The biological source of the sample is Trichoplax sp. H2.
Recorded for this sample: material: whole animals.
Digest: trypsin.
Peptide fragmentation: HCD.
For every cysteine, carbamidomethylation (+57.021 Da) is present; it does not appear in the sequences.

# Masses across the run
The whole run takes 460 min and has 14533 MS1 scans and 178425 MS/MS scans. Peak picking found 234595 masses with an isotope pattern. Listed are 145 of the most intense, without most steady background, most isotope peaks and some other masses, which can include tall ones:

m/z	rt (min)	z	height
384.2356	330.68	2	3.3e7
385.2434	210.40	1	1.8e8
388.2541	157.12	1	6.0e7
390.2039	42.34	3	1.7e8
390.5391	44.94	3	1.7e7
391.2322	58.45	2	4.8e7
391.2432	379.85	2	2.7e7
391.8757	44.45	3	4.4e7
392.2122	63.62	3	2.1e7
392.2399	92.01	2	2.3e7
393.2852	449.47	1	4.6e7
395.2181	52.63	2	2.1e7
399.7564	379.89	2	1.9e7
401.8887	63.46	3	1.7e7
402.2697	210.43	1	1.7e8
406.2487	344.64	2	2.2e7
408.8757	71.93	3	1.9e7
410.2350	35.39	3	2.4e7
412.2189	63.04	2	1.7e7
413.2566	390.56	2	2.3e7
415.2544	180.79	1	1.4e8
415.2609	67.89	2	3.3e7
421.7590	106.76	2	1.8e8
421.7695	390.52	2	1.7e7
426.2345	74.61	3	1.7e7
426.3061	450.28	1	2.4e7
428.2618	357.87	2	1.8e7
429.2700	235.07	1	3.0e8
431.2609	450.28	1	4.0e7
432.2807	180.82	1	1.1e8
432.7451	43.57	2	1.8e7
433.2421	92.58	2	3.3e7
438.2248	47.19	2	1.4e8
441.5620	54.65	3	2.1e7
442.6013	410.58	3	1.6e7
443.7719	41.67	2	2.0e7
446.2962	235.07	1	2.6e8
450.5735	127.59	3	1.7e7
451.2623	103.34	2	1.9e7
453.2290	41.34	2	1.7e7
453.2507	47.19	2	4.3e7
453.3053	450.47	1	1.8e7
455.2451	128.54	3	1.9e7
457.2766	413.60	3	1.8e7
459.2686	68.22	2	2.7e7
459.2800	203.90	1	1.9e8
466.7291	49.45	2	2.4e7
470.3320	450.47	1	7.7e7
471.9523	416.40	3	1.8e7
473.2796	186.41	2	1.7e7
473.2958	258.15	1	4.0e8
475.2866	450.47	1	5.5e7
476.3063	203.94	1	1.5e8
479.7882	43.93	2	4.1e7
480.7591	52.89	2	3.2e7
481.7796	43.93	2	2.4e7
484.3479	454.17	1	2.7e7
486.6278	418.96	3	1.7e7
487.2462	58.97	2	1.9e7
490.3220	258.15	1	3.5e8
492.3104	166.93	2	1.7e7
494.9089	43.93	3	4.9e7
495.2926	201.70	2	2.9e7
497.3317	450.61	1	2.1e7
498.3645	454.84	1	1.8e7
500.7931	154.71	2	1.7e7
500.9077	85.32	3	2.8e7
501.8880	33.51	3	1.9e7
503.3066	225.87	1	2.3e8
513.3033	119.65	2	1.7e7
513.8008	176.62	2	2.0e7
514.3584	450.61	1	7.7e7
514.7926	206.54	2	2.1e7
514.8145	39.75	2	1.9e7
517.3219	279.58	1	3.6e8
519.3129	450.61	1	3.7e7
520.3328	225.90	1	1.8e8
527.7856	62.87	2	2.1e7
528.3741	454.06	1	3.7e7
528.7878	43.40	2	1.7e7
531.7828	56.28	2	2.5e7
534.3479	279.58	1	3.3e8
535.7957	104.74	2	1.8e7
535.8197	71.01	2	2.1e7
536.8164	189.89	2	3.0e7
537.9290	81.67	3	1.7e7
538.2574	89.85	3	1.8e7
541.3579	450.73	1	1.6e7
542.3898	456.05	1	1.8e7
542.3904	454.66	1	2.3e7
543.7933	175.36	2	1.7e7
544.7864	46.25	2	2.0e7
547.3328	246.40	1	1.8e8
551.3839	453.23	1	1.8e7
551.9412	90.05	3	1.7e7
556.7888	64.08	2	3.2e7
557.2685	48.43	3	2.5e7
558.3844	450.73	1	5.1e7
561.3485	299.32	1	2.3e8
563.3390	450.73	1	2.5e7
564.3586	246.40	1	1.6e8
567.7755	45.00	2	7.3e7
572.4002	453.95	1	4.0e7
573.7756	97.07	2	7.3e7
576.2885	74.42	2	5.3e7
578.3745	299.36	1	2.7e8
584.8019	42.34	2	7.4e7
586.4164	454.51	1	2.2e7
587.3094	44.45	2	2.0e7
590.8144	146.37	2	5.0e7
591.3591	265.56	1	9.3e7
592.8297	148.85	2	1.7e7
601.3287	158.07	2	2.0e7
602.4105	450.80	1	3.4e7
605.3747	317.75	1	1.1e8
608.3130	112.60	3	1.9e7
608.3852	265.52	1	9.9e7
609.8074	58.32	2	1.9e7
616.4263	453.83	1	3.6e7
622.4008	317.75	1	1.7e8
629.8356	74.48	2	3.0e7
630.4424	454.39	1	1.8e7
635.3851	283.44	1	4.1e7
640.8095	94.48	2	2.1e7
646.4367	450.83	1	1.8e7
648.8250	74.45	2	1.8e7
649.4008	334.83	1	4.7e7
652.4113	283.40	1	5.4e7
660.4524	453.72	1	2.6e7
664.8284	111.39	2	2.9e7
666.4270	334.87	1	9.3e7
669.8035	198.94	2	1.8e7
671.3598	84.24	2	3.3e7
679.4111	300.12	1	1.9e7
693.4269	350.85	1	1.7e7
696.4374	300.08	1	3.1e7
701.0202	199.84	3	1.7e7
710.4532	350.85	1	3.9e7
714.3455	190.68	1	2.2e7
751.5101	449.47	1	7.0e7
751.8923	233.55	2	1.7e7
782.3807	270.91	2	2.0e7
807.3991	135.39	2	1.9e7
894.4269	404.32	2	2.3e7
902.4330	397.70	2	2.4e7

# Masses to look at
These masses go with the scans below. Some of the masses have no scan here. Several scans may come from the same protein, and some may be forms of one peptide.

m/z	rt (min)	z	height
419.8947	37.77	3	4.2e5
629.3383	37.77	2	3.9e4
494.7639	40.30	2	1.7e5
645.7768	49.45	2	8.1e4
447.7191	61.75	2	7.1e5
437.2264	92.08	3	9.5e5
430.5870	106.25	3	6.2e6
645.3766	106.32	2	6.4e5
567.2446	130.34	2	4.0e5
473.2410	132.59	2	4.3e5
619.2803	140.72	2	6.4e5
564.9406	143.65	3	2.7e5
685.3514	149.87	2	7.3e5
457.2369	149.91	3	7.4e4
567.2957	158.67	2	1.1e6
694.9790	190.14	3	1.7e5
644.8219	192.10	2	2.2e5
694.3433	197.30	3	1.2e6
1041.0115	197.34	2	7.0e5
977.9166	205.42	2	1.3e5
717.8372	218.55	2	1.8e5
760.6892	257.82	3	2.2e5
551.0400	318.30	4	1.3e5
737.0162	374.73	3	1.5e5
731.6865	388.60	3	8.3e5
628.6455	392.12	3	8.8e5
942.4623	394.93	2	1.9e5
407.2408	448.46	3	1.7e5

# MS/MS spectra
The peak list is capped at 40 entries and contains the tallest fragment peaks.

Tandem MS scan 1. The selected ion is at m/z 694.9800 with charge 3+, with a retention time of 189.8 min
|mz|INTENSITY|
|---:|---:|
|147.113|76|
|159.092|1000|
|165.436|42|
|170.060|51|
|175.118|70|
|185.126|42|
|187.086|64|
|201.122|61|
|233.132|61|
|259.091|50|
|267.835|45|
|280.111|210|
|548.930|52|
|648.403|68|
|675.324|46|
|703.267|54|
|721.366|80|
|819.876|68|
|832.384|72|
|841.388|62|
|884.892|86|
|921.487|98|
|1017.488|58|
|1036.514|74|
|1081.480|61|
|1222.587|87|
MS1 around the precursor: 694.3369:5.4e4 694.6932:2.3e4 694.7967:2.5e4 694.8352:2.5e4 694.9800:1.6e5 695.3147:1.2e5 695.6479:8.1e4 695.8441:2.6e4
ID: GAWSDGSAEWDTVSEETKK [strong]
Peak identities: 147.113 = y1; 721.366 = y6; 921.487 = y8; 1036.514 = y9; 1222.587 = y10; 841.388 = y15++; 884.892 = y16++; 832.384 = y15-H2O++; 201.122 = internal TV; 259.091 = internal EE; 159.092 = immonium W

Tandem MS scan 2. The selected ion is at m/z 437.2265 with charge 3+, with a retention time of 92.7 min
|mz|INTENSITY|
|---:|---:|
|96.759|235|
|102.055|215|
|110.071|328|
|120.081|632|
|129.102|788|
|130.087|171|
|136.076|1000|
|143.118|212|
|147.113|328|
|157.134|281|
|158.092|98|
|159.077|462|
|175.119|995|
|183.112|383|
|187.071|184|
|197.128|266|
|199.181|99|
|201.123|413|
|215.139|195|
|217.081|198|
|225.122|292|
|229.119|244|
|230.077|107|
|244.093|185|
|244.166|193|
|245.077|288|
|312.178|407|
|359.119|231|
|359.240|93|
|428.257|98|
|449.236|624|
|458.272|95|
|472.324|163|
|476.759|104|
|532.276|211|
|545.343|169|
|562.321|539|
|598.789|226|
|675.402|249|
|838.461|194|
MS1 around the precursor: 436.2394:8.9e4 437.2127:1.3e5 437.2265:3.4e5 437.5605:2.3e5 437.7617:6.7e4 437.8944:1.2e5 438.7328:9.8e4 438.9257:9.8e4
ID: LDENYLLHHR [very strong]
Peak identities: 175.119 = y1; 312.178 = y2; 449.236 = y3; 225.122 = y3++; 562.321 = y4; 675.402 = y5; 838.461 = y6; 476.759 = y7++; 598.789 = y9++; 229.119 = b2; 158.092 = y1-NH3; 532.276 = y8-H2O++; 201.123 = a2; 217.081 = internal DE-CO; 244.093 = internal EN; 245.077 = internal DE; 359.119 = internal DEN; 102.055 = immonium E; 110.071 = immonium H; 136.076 = immonium Y

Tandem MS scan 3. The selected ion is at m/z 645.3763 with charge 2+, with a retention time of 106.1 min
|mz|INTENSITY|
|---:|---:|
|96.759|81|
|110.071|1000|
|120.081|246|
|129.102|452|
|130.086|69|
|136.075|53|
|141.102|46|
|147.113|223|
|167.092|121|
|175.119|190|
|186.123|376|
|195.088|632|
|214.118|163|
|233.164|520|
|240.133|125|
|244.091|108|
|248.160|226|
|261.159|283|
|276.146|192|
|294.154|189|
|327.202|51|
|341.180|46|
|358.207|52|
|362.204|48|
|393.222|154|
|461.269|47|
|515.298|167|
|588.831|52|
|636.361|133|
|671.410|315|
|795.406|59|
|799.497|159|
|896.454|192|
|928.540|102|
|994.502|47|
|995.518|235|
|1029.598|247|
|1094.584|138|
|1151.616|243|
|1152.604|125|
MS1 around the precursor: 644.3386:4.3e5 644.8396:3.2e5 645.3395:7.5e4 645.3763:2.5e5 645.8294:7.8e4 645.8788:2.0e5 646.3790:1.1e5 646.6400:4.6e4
ID: IFTEKPINVTK [very strong]
Peak identities: 147.113 = y1; 248.160 = y2; 461.269 = y4; 671.410 = y6; 799.497 = y7; 928.540 = y8; 1029.598 = y9; 515.298 = y9++; 588.831 = y10++; 261.159 = b2; 362.204 = b3; 129.102 = y1-H2O; 130.086 = y1-NH3; 327.202 = y6-H2O++; 233.164 = a2; 636.361 = precursor-H2O++; 120.081 = immonium F

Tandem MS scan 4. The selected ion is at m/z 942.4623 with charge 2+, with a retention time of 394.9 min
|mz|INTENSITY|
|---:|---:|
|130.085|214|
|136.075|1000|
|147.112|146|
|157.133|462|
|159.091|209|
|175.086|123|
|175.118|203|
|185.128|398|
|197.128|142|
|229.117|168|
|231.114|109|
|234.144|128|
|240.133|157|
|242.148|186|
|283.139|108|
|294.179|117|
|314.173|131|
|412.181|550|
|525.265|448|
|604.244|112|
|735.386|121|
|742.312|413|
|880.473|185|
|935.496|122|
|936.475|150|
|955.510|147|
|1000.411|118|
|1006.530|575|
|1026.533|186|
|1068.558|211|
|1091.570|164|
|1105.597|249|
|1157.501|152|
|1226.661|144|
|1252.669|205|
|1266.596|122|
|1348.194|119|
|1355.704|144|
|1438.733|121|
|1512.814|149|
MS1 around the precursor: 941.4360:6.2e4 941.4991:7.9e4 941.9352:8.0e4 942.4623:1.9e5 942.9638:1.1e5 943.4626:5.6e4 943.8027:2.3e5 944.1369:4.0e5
ID: LGDCWFVASLSSLATEK [strong]
Peak identities: 147.112 = y1; 735.386 = y7; 935.496 = y9; 1006.530 = y10; 1105.597 = y11; 1252.669 = y12; 1438.733 = y13; 130.085 = y1-NH3; 159.091 = immonium W

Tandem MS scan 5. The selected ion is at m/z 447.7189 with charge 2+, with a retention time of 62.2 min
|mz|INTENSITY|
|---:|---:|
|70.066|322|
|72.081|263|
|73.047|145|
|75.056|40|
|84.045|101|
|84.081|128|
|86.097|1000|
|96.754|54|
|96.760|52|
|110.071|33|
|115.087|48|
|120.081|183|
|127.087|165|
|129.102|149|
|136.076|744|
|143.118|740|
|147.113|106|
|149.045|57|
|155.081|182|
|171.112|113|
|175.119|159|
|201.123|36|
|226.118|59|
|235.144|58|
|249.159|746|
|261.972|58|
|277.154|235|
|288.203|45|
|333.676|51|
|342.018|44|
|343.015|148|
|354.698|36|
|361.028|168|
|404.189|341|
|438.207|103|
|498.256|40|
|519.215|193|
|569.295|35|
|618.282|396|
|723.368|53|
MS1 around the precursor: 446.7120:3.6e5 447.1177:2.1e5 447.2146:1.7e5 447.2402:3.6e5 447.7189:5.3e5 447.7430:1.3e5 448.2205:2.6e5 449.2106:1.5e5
ID: LYVDGGDR [very strong]
Peak identities: 175.119 = y1; 404.189 = y4; 519.215 = y5; 618.282 = y6; 277.154 = b2; 249.159 = a2; 72.081 = immonium V; 86.097 = immonium L/I; 136.076 = immonium Y

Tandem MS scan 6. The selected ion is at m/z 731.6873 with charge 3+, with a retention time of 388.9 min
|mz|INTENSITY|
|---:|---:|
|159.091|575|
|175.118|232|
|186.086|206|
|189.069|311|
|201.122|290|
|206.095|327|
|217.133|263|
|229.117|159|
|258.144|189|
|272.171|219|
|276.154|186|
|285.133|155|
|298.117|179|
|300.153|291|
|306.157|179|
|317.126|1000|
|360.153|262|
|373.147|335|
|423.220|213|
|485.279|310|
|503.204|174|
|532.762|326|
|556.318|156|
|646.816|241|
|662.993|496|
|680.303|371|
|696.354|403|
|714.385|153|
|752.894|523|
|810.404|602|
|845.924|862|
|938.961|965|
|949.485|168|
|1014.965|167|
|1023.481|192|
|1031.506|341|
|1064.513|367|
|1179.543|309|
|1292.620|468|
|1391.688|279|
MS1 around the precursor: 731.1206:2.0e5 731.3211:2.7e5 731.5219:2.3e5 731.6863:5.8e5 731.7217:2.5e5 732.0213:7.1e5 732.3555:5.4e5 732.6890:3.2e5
ID: MGQWADIVIDDRLPCFEK [very strong]
Peak identities: 276.154 = y2; 423.220 = y3; 680.303 = y5; 949.485 = y7; 1064.513 = y8; 532.762 = y8++; 1179.543 = y9; 1292.620 = y10; 646.816 = y10++; 1391.688 = y11; 696.354 = y11++; 752.894 = y12++; 810.404 = y13++; 845.924 = y14++; 938.961 = y15++; 1031.506 = y17++; 189.069 = b2; 317.126 = b3; 503.204 = b4; 258.144 = y2-H2O; 1014.965 = b17-H2O++; 186.086 = internal GQ; 201.122 = internal DI-CO; 229.117 = internal DI; 300.153 = internal ADI; 373.147 = internal WAD; 159.091 = immonium W

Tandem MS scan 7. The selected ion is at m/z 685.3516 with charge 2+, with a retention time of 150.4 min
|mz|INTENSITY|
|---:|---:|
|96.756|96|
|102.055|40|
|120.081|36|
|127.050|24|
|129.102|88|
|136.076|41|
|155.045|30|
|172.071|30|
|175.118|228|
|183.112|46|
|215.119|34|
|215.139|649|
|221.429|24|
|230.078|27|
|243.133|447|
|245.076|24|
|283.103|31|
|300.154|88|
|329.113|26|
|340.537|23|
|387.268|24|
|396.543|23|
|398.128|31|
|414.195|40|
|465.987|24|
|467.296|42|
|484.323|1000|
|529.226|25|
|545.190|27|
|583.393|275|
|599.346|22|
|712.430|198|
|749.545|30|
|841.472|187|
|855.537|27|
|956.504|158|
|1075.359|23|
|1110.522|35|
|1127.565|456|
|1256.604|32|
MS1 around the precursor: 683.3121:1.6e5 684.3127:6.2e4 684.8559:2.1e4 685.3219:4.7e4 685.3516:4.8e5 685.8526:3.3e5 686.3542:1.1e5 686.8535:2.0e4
ID: IEGNDEEVPLVR [very strong]
Peak identities: 175.118 = y1; 387.268 = y3; 484.323 = y4; 583.393 = y5; 712.430 = y6; 841.472 = y7; 956.504 = y8; 1127.565 = y10; 1256.604 = y11; 243.133 = b2; 300.154 = b3; 414.195 = b4; 529.226 = b5; 467.296 = y4-NH3; 1110.522 = y10-NH3; 215.139 = a2; 172.071 = internal GN; 230.078 = internal ND; 245.076 = internal DE; 102.055 = immonium E

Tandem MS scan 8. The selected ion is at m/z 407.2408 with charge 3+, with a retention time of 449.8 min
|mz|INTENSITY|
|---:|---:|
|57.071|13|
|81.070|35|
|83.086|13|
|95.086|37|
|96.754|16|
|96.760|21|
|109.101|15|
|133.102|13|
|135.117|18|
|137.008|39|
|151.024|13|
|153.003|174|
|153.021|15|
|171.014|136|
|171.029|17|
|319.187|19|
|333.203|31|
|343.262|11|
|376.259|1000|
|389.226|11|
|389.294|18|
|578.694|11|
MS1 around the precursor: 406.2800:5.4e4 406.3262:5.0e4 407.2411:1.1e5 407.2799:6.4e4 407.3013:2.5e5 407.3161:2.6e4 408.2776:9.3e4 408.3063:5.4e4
ID: unidentified

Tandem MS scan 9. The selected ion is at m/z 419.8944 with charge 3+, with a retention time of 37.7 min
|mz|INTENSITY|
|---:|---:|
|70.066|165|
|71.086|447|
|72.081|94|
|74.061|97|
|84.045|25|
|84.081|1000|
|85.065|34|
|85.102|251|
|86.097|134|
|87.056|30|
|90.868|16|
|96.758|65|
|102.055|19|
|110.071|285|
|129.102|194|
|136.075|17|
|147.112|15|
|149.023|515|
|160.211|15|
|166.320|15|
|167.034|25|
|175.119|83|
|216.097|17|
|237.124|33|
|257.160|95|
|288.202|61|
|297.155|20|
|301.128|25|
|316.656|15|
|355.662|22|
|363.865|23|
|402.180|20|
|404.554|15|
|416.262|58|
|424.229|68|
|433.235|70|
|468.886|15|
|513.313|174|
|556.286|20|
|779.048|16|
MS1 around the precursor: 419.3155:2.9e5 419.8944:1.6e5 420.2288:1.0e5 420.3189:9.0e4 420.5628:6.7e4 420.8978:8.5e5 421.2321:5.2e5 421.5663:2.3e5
ID: KTYHTNPQIR [very strong]
Peak identities: 175.119 = y1; 288.202 = y2; 416.262 = y3; 513.313 = y4; 257.160 = y4++; 433.235 = y7++; 424.229 = y7-H2O++; 556.286 = y9-H2O++; 402.180 = internal TYH; 70.066 = immonium P; 74.061 = immonium T; 84.045 = immonium Q-NH3; 84.081 = immonium K-NH3; 86.097 = immonium L/I; 87.056 = immonium N; 110.071 = immonium H; 136.075 = immonium Y

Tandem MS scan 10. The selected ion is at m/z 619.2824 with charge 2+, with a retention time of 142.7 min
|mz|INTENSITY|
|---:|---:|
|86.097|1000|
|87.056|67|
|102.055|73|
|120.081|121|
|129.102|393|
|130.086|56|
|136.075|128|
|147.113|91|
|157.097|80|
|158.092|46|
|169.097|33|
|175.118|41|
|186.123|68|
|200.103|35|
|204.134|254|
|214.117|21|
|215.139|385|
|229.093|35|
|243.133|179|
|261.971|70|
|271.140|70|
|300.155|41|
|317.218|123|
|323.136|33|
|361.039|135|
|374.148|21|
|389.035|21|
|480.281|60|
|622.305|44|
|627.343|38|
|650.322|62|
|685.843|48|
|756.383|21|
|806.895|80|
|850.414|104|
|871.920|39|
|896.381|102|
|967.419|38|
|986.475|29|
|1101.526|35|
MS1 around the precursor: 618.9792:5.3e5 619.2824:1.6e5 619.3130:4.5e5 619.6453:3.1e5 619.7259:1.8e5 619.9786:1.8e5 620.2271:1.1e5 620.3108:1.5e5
ID: GVNAGGCWNFR [very strong]
Peak identities: 175.118 = y1; 622.305 = y4; 896.381 = y7; 967.419 = y8; 157.097 = b2; 271.140 = b3; 158.092 = y1-NH3; 129.102 = a2; 87.056 = immonium N; 120.081 = immonium F
Likely co-fragmented peptide: IEGVNNKNETEFYLGK (3+, m/z 618.98): 147.113 = y1; 204.134 = y2; 243.133 = b2; 300.155 = b3; 317.218 = y3; 480.281 = y4; 986.475 = y8

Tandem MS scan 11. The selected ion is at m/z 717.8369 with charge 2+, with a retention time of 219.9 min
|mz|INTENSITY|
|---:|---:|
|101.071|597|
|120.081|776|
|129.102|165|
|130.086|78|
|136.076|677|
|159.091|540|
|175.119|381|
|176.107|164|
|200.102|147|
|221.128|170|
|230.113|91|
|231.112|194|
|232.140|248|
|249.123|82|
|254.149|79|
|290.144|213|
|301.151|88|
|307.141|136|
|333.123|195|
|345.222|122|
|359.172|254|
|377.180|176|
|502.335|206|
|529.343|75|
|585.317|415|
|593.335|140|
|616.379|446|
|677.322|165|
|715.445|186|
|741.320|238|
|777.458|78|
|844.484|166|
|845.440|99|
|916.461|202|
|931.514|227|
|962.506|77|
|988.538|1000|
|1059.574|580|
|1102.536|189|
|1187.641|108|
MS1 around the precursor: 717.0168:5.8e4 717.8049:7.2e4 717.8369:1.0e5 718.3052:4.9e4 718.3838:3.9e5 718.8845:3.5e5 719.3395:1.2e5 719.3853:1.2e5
ID: M[Oxidation]GQWADIVIDDR [strong]
Peak identities: 175.119 = y1; 290.144 = y2; 845.440 = y7; 916.461 = y8; 1102.536 = y9; 333.123 = b3; 101.071 = immonium Q; 159.091 = immonium W

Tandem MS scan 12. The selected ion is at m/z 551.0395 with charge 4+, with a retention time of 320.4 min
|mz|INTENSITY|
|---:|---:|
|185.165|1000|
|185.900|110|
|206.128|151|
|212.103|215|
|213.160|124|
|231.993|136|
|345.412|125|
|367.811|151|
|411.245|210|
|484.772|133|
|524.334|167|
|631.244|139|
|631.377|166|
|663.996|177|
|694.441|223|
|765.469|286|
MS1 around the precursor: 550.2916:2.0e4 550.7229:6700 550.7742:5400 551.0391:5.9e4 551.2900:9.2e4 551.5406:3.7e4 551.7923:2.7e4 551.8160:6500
ID: VIPNDQTFDKDYAGILHVR [strong]
Peak identities: 411.245 = y3; 206.128 = y3++; 524.334 = y4; 694.441 = y6; 765.469 = y7; 213.160 = b2; 185.165 = a2; 212.103 = internal PN

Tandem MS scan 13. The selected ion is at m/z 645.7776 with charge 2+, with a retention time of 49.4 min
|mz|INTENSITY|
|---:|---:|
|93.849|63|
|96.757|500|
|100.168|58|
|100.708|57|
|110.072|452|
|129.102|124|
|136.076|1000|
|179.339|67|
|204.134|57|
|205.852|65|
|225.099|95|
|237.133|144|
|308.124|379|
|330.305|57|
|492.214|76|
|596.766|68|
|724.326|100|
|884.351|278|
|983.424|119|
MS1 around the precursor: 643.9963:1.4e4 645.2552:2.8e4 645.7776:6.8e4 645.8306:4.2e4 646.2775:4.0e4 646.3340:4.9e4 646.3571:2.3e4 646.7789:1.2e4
ID: SGYVCCGTTTGK [strong]
Peak identities: 204.134 = y2; 724.326 = y7; 884.351 = y8; 983.424 = y9; 492.214 = y9++; 308.124 = b3; 129.102 = y1-H2O; 136.076 = immonium Y

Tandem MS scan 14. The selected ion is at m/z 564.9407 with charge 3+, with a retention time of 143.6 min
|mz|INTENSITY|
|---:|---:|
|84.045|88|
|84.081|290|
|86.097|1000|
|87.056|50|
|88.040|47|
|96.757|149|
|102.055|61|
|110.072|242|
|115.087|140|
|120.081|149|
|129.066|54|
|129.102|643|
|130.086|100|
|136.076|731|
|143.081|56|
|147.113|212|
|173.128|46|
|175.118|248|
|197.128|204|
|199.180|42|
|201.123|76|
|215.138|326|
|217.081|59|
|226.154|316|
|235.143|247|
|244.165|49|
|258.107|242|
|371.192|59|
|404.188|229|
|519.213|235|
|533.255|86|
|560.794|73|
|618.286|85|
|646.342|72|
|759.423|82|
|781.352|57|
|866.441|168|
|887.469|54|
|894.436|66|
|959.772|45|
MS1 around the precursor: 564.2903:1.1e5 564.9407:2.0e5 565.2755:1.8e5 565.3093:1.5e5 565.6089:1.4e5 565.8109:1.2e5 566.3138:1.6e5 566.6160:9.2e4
Relative to scan 5, this peptide measures about 798.38 Da heavier. Recurring here: that scan's y1, y4, y5 and y6.
ID: EITDDPKLYVDGGDR [strong]
Peak identities: 175.118 = y1; 404.188 = y4; 519.213 = y5; 618.286 = y6; 781.352 = y7; 894.436 = y8; 102.055 = a1; 215.138 = a2; 217.081 = internal TD; 226.154 = internal PK; 84.045 = immonium E-H2O; 84.081 = immonium K-NH3; 86.097 = immonium L/I; 88.040 = immonium D; 136.076 = immonium Y

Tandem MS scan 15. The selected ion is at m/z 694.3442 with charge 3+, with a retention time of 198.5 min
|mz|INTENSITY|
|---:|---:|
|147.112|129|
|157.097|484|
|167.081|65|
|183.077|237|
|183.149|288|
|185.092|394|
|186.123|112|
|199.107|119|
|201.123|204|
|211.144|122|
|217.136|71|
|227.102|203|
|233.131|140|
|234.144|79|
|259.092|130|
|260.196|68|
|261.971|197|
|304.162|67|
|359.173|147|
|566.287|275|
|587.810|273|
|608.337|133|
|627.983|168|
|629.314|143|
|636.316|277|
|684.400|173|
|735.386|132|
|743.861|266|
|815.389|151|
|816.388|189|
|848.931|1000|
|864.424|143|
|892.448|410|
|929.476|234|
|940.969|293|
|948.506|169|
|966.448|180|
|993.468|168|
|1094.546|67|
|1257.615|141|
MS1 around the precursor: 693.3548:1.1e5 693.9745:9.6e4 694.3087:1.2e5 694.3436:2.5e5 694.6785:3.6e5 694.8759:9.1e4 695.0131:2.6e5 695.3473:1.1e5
ID: [Acetyl]-SAPSPITQYKDQDYNALK [very strong]
Peak identities: 147.112 = y1; 260.196 = y2; 608.337 = y5; 966.448 = y8; 1094.546 = y9; 1257.615 = y10; 629.314 = y10++; 743.861 = y12++; 848.931 = y14++; 892.448 = y15++; 940.969 = y16++; 183.077 = b2-H2O

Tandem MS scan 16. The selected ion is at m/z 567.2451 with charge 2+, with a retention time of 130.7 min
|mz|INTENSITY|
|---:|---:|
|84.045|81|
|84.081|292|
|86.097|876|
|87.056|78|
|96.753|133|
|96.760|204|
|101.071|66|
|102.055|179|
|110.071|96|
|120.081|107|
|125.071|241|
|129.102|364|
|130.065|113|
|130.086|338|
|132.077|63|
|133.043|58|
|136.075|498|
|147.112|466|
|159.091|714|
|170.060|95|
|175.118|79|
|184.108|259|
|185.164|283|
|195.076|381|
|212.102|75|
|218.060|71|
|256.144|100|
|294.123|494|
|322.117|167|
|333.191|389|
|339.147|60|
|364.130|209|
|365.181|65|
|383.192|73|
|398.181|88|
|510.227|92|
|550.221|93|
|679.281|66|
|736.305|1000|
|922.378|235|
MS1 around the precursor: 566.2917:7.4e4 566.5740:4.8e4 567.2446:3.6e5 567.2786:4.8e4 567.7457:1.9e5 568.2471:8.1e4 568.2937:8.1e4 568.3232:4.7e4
ID: NPWGCGEWK [very strong]
Peak identities: 147.112 = y1; 333.191 = y2; 679.281 = y5; 736.305 = y6; 922.378 = y7; 510.227 = y8++; 212.102 = b2; 398.181 = b3; 129.102 = y1-H2O; 130.086 = y1-NH3; 195.076 = b2-NH3; 87.056 = a1; 184.108 = a2; 218.060 = internal GC; 84.045 = immonium E-H2O; 84.081 = immonium K-NH3; 102.055 = immonium E; 133.043 = immonium C(cam); 159.091 = immonium W

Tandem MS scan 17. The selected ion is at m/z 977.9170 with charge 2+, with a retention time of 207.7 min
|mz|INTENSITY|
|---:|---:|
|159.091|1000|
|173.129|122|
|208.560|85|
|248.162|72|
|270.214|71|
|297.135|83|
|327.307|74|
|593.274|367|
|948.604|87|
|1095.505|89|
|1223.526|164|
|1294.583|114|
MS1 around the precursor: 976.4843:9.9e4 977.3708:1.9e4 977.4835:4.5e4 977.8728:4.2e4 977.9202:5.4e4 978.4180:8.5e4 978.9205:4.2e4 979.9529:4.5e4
ID: GAWSDGSAEWDTVSEETK [weak]
Peak identities: 248.162 = y2; 593.274 = y5; 1223.526 = y10; 1294.583 = y11; 297.135 = b3-H2O; 159.091 = immonium W

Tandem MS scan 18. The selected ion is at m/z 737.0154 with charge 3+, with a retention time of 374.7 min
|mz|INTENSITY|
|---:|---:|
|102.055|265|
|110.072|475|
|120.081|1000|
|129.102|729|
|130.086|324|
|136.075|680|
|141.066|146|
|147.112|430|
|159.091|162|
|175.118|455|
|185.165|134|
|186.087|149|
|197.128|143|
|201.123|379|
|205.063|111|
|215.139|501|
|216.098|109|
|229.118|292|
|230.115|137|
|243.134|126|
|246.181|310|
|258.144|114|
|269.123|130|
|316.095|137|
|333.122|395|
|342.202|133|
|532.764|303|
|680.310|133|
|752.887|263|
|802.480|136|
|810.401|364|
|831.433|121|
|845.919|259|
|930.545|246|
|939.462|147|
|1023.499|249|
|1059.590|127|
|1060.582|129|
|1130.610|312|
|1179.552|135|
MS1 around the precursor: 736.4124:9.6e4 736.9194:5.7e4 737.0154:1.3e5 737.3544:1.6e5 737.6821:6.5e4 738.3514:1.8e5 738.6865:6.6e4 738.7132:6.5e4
Relative to scan 6, the neutral mass is about 15.98 Da heavier. The peaks in common include that scan's y5, y8++, y9, y12++, y13++ and y14++.
ID: M[Oxidation]GQWADIVIDDRLPCFEK [very strong]
Peak identities: 147.112 = y1; 680.310 = y5; 532.764 = y8++; 1179.552 = y9; 752.887 = y12++; 810.401 = y13++; 845.919 = y14++; 205.063 = b2; 333.122 = b3; 129.102 = y1-H2O; 130.086 = y1-NH3; 258.144 = y2-H2O; 141.066 = b2-CH4SO; 269.123 = b3-CH4SO; 316.095 = b3-NH3; 102.055 = immonium E; 120.081 = immonium F; 159.091 = immonium W

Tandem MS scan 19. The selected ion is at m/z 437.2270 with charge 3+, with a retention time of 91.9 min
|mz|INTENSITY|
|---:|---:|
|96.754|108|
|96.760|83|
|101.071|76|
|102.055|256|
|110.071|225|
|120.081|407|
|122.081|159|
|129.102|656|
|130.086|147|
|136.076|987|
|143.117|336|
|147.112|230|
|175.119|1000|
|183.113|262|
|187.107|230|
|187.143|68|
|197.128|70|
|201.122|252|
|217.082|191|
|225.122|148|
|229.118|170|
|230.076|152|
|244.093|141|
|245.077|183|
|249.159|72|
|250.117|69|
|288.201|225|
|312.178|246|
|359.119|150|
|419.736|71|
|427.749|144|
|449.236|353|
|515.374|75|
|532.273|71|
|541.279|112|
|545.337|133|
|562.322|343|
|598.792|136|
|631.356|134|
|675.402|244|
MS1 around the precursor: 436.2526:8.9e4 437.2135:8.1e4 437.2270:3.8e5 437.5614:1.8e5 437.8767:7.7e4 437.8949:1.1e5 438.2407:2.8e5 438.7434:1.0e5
Same precursor as scan 2. The peaks in common include that scan's b2, y1, y2, y3, y3++, y4, y5 and y9++.
ID: LDENYLLHHR [very strong]
Peak identities: 175.119 = y1; 312.178 = y2; 449.236 = y3; 225.122 = y3++; 562.322 = y4; 675.402 = y5; 419.736 = y6++; 541.279 = y8++; 598.792 = y9++; 229.118 = b2; 532.273 = y8-H2O++; 201.122 = a2; 217.082 = internal DE-CO; 244.093 = internal EN; 245.077 = internal DE; 359.119 = internal DEN; 102.055 = immonium E; 110.071 = immonium H; 136.076 = immonium Y

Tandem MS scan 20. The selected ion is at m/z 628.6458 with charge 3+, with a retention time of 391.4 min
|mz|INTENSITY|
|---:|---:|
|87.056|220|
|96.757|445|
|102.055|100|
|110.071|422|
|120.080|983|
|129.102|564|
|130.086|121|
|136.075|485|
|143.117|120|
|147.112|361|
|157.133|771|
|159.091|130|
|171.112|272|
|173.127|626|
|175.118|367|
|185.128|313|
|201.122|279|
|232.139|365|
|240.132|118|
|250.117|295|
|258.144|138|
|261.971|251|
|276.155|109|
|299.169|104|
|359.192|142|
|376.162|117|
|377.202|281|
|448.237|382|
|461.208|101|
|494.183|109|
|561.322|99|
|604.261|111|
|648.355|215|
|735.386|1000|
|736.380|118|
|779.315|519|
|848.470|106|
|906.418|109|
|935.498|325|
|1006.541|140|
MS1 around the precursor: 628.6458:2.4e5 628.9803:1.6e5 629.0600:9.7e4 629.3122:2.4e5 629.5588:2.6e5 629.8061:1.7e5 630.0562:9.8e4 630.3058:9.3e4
The same neutral mass as scan 4, at another charge, but 4 min earlier. The peaks in common include scan 4's y1, y7, y9 and y10.
ID: LGDCWFVASLSSLATEK [very strong]
Peak identities: 147.112 = y1; 276.155 = y2; 377.202 = y3; 448.237 = y4; 561.322 = y5; 648.355 = y6; 735.386 = y7; 848.470 = y8; 935.498 = y9; 1006.541 = y10; 171.112 = b2; 779.315 = b6; 129.102 = y1-H2O; 130.086 = y1-NH3; 359.192 = y3-H2O; 143.117 = a2; 258.144 = a3; 157.133 = internal LA-CO; 173.127 = internal SL-CO; 185.128 = internal LA; 201.122 = internal SL; 494.183 = internal CWF; 102.055 = immonium E; 120.080 = immonium F; 159.091 = immonium W

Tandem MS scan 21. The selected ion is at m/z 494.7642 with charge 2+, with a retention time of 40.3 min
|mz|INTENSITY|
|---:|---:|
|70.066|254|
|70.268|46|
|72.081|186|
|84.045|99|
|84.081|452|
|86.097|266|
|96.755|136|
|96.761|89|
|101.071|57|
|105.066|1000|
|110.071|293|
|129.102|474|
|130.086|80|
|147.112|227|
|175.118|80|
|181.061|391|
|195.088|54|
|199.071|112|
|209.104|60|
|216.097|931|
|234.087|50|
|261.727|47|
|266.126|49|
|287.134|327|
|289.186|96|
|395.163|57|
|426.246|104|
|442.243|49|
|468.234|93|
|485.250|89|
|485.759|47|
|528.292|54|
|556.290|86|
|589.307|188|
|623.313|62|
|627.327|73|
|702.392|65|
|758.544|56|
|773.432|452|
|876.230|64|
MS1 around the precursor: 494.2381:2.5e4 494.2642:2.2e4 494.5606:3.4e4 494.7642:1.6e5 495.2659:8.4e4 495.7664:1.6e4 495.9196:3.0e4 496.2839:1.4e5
ID: unassigned

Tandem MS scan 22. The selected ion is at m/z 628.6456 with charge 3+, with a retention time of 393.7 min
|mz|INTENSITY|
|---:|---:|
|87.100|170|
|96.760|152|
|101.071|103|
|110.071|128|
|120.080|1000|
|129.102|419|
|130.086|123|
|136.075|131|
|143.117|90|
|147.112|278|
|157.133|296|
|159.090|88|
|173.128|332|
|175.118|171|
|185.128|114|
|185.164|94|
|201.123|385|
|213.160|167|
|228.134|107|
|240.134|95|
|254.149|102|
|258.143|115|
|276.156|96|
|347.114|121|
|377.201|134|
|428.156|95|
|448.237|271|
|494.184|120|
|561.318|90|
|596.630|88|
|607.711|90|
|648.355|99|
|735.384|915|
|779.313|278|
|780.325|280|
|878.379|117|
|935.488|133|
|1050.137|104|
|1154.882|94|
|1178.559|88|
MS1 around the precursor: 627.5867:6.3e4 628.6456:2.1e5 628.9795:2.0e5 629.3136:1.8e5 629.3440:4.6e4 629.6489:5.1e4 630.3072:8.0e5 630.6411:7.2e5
The same precursor as scan 20, but 2 min later. Recurring here: scan 20's y1, y2, y3, y4, y5, y6, y7 and y9.
ID: LGDCWFVASLSSLATEK [very strong]
Peak identities: 147.112 = y1; 276.156 = y2; 377.201 = y3; 448.237 = y4; 561.318 = y5; 648.355 = y6; 735.384 = y7; 935.488 = y9; 779.313 = b6; 878.379 = b7; 129.102 = y1-H2O; 130.086 = y1-NH3; 428.156 = b4-H2O; 143.117 = a2; 258.143 = a3; 157.133 = internal LA-CO; 173.128 = internal SL-CO; 185.128 = internal LA; 201.123 = internal SL; 347.114 = internal CW; 494.184 = internal CWF; 120.080 = immonium F; 159.090 = immonium W

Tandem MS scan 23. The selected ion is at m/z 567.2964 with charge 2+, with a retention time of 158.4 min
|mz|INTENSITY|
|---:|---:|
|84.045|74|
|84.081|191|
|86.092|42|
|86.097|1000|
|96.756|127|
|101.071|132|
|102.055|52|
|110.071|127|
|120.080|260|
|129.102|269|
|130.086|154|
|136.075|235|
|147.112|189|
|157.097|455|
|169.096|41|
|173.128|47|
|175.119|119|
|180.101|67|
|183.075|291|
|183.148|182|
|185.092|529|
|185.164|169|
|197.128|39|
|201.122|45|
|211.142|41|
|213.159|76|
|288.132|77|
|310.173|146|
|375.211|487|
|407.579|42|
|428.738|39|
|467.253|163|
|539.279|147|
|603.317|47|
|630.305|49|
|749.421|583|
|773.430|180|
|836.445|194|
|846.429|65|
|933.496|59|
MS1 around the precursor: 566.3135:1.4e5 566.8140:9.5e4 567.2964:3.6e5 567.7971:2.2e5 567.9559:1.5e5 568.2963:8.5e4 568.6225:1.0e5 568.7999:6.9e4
Against scan 15, this peptide measures about 947.43 Da lighter. Recurring here: scan 15's y1. Moved by the same mass, divided by the ion's charge: that scan's y14++ to 375.211 (y6++ here), y16++ to 467.253 (y8++ here).
ID: [Acetyl]-SAPSPITQYK [very strong]
Peak identities: 147.112 = y1; 310.173 = y2; 539.279 = y4; 749.421 = y6; 375.211 = y6++; 836.445 = y7; 933.496 = y8; 467.253 = y8++; 129.102 = y1-H2O; 130.086 = y1-NH3; 183.075 = b2-H2O; 102.055 = a1; 157.097 = internal PS-CO; 169.096 = internal AP; 183.148 = internal PI-CO; 185.092 = internal PS; 211.142 = internal PI; 84.045 = immonium Q-NH3; 84.081 = immonium K-NH3; 86.097 = immonium L/I; 101.071 = immonium Q; 136.075 = immonium Y

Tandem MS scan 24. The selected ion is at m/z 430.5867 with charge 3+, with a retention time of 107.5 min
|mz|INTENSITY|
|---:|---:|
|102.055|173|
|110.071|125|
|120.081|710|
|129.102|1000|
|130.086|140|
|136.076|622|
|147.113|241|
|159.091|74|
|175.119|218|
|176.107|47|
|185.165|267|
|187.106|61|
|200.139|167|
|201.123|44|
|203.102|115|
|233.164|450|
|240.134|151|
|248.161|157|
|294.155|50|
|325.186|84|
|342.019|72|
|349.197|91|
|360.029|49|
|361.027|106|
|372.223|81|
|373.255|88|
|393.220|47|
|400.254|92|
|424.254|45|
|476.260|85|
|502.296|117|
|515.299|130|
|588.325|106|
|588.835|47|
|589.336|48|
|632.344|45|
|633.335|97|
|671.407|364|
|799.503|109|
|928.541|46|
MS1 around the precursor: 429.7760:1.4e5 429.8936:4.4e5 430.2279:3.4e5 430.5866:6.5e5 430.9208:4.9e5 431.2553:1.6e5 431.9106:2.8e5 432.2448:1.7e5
The same neutral mass as scan 3, in a different charge state. Shared peaks include scan 3's y1, y2, y6, y7, y8, y9++ and y10++.
ID: IFTEKPINVTK [very strong]
Peak identities: 147.113 = y1; 248.161 = y2; 671.407 = y6; 799.503 = y7; 400.254 = y7++; 928.541 = y8; 515.299 = y9++; 588.835 = y10++; 129.102 = y1-H2O; 130.086 = y1-NH3; 233.164 = a2; 325.186 = internal PIN; 424.254 = internal PINV; 102.055 = immonium E; 120.081 = immonium F; 589.336 = y10++ iso1

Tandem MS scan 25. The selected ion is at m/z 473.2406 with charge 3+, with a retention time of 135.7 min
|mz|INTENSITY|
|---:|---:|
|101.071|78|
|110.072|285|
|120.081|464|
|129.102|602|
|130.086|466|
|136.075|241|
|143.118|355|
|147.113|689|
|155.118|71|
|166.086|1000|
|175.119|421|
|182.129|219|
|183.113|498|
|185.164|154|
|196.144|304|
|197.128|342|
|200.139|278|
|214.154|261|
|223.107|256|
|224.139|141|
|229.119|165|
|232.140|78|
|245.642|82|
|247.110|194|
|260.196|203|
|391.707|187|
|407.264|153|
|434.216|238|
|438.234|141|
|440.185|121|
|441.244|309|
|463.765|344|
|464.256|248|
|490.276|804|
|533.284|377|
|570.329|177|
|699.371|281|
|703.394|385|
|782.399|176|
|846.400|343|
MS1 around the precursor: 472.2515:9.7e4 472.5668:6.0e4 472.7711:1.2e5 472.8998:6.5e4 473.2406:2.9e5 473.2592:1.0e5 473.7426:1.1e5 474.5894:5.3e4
ID: no peptide assigned

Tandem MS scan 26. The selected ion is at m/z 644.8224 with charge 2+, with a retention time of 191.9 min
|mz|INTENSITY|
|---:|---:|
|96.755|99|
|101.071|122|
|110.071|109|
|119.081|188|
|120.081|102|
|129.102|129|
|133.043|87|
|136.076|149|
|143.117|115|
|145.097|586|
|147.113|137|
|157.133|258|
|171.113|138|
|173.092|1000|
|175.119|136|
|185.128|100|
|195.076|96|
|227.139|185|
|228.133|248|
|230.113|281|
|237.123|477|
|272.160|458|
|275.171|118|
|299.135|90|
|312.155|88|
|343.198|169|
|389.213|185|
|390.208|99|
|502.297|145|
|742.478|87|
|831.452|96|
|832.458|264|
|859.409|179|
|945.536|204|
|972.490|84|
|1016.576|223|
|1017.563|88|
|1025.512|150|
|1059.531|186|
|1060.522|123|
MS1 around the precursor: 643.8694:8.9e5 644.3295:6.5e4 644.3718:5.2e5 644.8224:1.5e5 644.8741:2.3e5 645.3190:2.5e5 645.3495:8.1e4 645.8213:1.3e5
ID: TQSICFTIYR [strong]
Peak identities: 175.119 = y1; 859.409 = y6; 972.490 = y7; 1059.531 = y8; 230.113 = b2; 299.135 = b3-H2O; 101.071 = immonium Q; 120.081 = immonium F; 133.043 = immonium C(cam); 136.076 = immonium Y

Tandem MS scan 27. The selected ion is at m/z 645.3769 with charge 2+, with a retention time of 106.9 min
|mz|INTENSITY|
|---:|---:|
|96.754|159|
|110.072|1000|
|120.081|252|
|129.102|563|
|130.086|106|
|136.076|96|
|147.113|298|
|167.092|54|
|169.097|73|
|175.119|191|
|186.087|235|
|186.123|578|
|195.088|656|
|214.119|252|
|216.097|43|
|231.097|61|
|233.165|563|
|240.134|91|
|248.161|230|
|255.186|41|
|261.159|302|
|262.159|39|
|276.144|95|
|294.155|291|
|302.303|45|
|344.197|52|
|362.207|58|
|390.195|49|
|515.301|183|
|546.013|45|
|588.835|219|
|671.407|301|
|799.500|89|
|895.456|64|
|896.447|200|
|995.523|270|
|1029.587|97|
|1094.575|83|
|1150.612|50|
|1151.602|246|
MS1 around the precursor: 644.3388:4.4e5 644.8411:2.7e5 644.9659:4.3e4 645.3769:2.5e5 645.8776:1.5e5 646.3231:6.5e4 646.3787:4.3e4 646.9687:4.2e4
Same neutral mass as scan 24, at another charge. Shared peaks include that scan's y1, y2, y6, y7, y9++ and y10++.
ID: IFTEKPINVTK [very strong]
Peak identities: 147.113 = y1; 248.161 = y2; 671.407 = y6; 799.500 = y7; 1029.587 = y9; 515.301 = y9++; 588.835 = y10++; 261.159 = b2; 362.207 = b3; 129.102 = y1-H2O; 130.086 = y1-NH3; 344.197 = b3-H2O; 233.165 = a2; 120.081 = immonium F

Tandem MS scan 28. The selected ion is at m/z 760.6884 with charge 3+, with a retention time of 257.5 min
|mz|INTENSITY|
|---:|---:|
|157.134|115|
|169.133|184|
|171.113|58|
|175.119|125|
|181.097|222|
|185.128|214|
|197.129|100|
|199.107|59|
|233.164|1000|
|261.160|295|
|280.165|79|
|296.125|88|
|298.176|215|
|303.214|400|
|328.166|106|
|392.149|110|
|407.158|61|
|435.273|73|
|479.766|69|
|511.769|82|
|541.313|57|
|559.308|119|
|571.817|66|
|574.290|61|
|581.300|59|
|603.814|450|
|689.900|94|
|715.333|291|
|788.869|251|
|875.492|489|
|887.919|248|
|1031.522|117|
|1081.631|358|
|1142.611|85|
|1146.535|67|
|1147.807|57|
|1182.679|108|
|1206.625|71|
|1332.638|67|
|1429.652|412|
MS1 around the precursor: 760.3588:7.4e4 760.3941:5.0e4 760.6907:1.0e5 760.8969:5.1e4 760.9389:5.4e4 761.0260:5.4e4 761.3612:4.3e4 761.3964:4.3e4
ID: LFEDPTFPAN[Deamidated]DSSLYYDKR isolated at M+1 [moderate]
Peak identities: 175.119 = y1; 303.214 = y2; 581.300 = y4; 1031.522 = y8; 1146.535 = y9; 1429.652 = y12; 715.333 = y12++; 788.869 = y13++; 887.919 = y15++; 261.160 = b2; 233.164 = a2; 171.113 = internal PT-CO; 181.097 = internal PT-H2O; 199.107 = internal PT

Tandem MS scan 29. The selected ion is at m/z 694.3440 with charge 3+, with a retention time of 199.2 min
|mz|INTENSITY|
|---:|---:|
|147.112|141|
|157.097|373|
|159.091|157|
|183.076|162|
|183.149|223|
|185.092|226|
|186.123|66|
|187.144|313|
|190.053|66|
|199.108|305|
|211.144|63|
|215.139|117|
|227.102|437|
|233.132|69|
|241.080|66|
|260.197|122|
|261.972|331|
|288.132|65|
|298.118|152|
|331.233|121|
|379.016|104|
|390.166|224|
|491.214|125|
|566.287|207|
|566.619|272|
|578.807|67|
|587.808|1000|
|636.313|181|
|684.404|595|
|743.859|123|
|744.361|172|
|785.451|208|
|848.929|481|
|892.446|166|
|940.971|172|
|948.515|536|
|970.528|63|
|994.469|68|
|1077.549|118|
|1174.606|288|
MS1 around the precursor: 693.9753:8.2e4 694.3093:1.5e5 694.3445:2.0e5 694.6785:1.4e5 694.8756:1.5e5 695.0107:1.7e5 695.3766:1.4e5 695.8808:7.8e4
Same precursor as scan 15. The peaks in common include that scan's y1, y2, y12++, y14++, y15++ and y16++.
ID: [Acetyl]-SAPSPITQYKDQDYNALK [strong]
Peak identities: 147.112 = y1; 260.197 = y2; 331.233 = y3; 743.859 = y12++; 848.929 = y14++; 892.446 = y15++; 940.971 = y16++; 183.076 = b2-H2O; 744.361 = y12++ iso1

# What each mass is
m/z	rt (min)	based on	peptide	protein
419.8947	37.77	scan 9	KTYHTNPQIR	Calpain catalytic domain-containing protein (B3RNL8)
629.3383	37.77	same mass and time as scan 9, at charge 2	KTYHTNPQIR	Calpain catalytic domain-containing protein (B3RNL8)
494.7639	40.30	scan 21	unknown	-
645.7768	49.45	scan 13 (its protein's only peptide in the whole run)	SGYVCCGTTTGK	USP domain-containing protein (B3S8A9) (rests on one peptide)
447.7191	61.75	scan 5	LYVDGGDR	Calpain catalytic domain-containing protein (B3RNL8)
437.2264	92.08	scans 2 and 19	LDENYLLHHR	Calpain catalytic domain-containing protein (B3RNL8)
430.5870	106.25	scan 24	IFTEKPINVTK	Calpain catalytic domain-containing protein (B3RNL8)
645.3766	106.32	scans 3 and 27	IFTEKPINVTK	Calpain catalytic domain-containing protein (B3RNL8)
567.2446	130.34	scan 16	NPWGCGEWK	Calpain catalytic domain-containing protein (B3RNL8)
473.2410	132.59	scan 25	unknown	-
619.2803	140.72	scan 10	GVNAGGCWNFR	Calpain catalytic domain-containing protein (B3RNL8)
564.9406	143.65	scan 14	EITDDPKLYVDGGDR	Calpain catalytic domain-containing protein (B3RNL8)
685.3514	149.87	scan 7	IEGNDEEVPLVR	Calpain catalytic domain-containing protein (B3RNL8)
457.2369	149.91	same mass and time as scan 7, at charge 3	IEGNDEEVPLVR	Calpain catalytic domain-containing protein (B3RNL8)
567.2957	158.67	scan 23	[Acetyl]-SAPSPITQYK	Calpain catalytic domain-containing protein (B3RNL8)
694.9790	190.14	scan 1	GAWSDGSAEWDTVSEETKK	Calpain catalytic domain-containing protein (B3RNL8)
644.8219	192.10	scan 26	TQSICFTIYR	Calpain catalytic domain-containing protein (B3RNL8)
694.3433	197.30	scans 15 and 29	[Acetyl]-SAPSPITQYKDQDYNALK	Calpain catalytic domain-containing protein (B3RNL8)
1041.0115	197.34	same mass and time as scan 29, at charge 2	[Acetyl]-SAPSPITQYKDQDYNALK	Calpain catalytic domain-containing protein (B3RNL8)
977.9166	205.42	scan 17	GAWSDGSAEWDTVSEETK (uncertain)	Calpain catalytic domain-containing protein (B3RNL8), if the peptide is right
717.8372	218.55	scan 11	M[Oxidation]GQWADIVIDDR	Calpain catalytic domain-containing protein (B3RNL8)
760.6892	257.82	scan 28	LFEDPTFPAN[Deamidated]DSSLYYDKR isolated at M+1 (uncertain)	Calpain catalytic domain-containing protein (B3RNL8), if the peptide is right
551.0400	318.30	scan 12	VIPNDQTFDKDYAGILHVR	Calpain catalytic domain-containing protein (B3RNL8)
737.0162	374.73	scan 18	M[Oxidation]GQWADIVIDDRLPCFEK	Calpain catalytic domain-containing protein (B3RNL8)
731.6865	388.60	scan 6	MGQWADIVIDDRLPCFEK	Calpain catalytic domain-containing protein (B3RNL8)
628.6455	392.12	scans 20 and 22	LGDCWFVASLSSLATEK	Calpain catalytic domain-containing protein (B3RNL8)
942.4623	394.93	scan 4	LGDCWFVASLSSLATEK	Calpain catalytic domain-containing protein (B3RNL8)
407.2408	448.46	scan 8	unknown	-

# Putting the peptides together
- Scans 1, 2, 3, 4, 5, 6, 7, 9, 10, 11, 12, 14, 15, 16, 18, 19, 20, 22, 23, 24, 26, 27 and 29: 16 peptides of Calpain catalytic domain-containing protein (TRIADDRAFT_21543, B3RNL8, Trichoplax adhaerens). These scans cover residues 2-19, 58-72, 80-96, 102-120, 124-141, 251-262, 265-292, 349-369, 402-411, 421-430 and 474-484 of its 484 residues. Scans 17 and 28 may belong here too.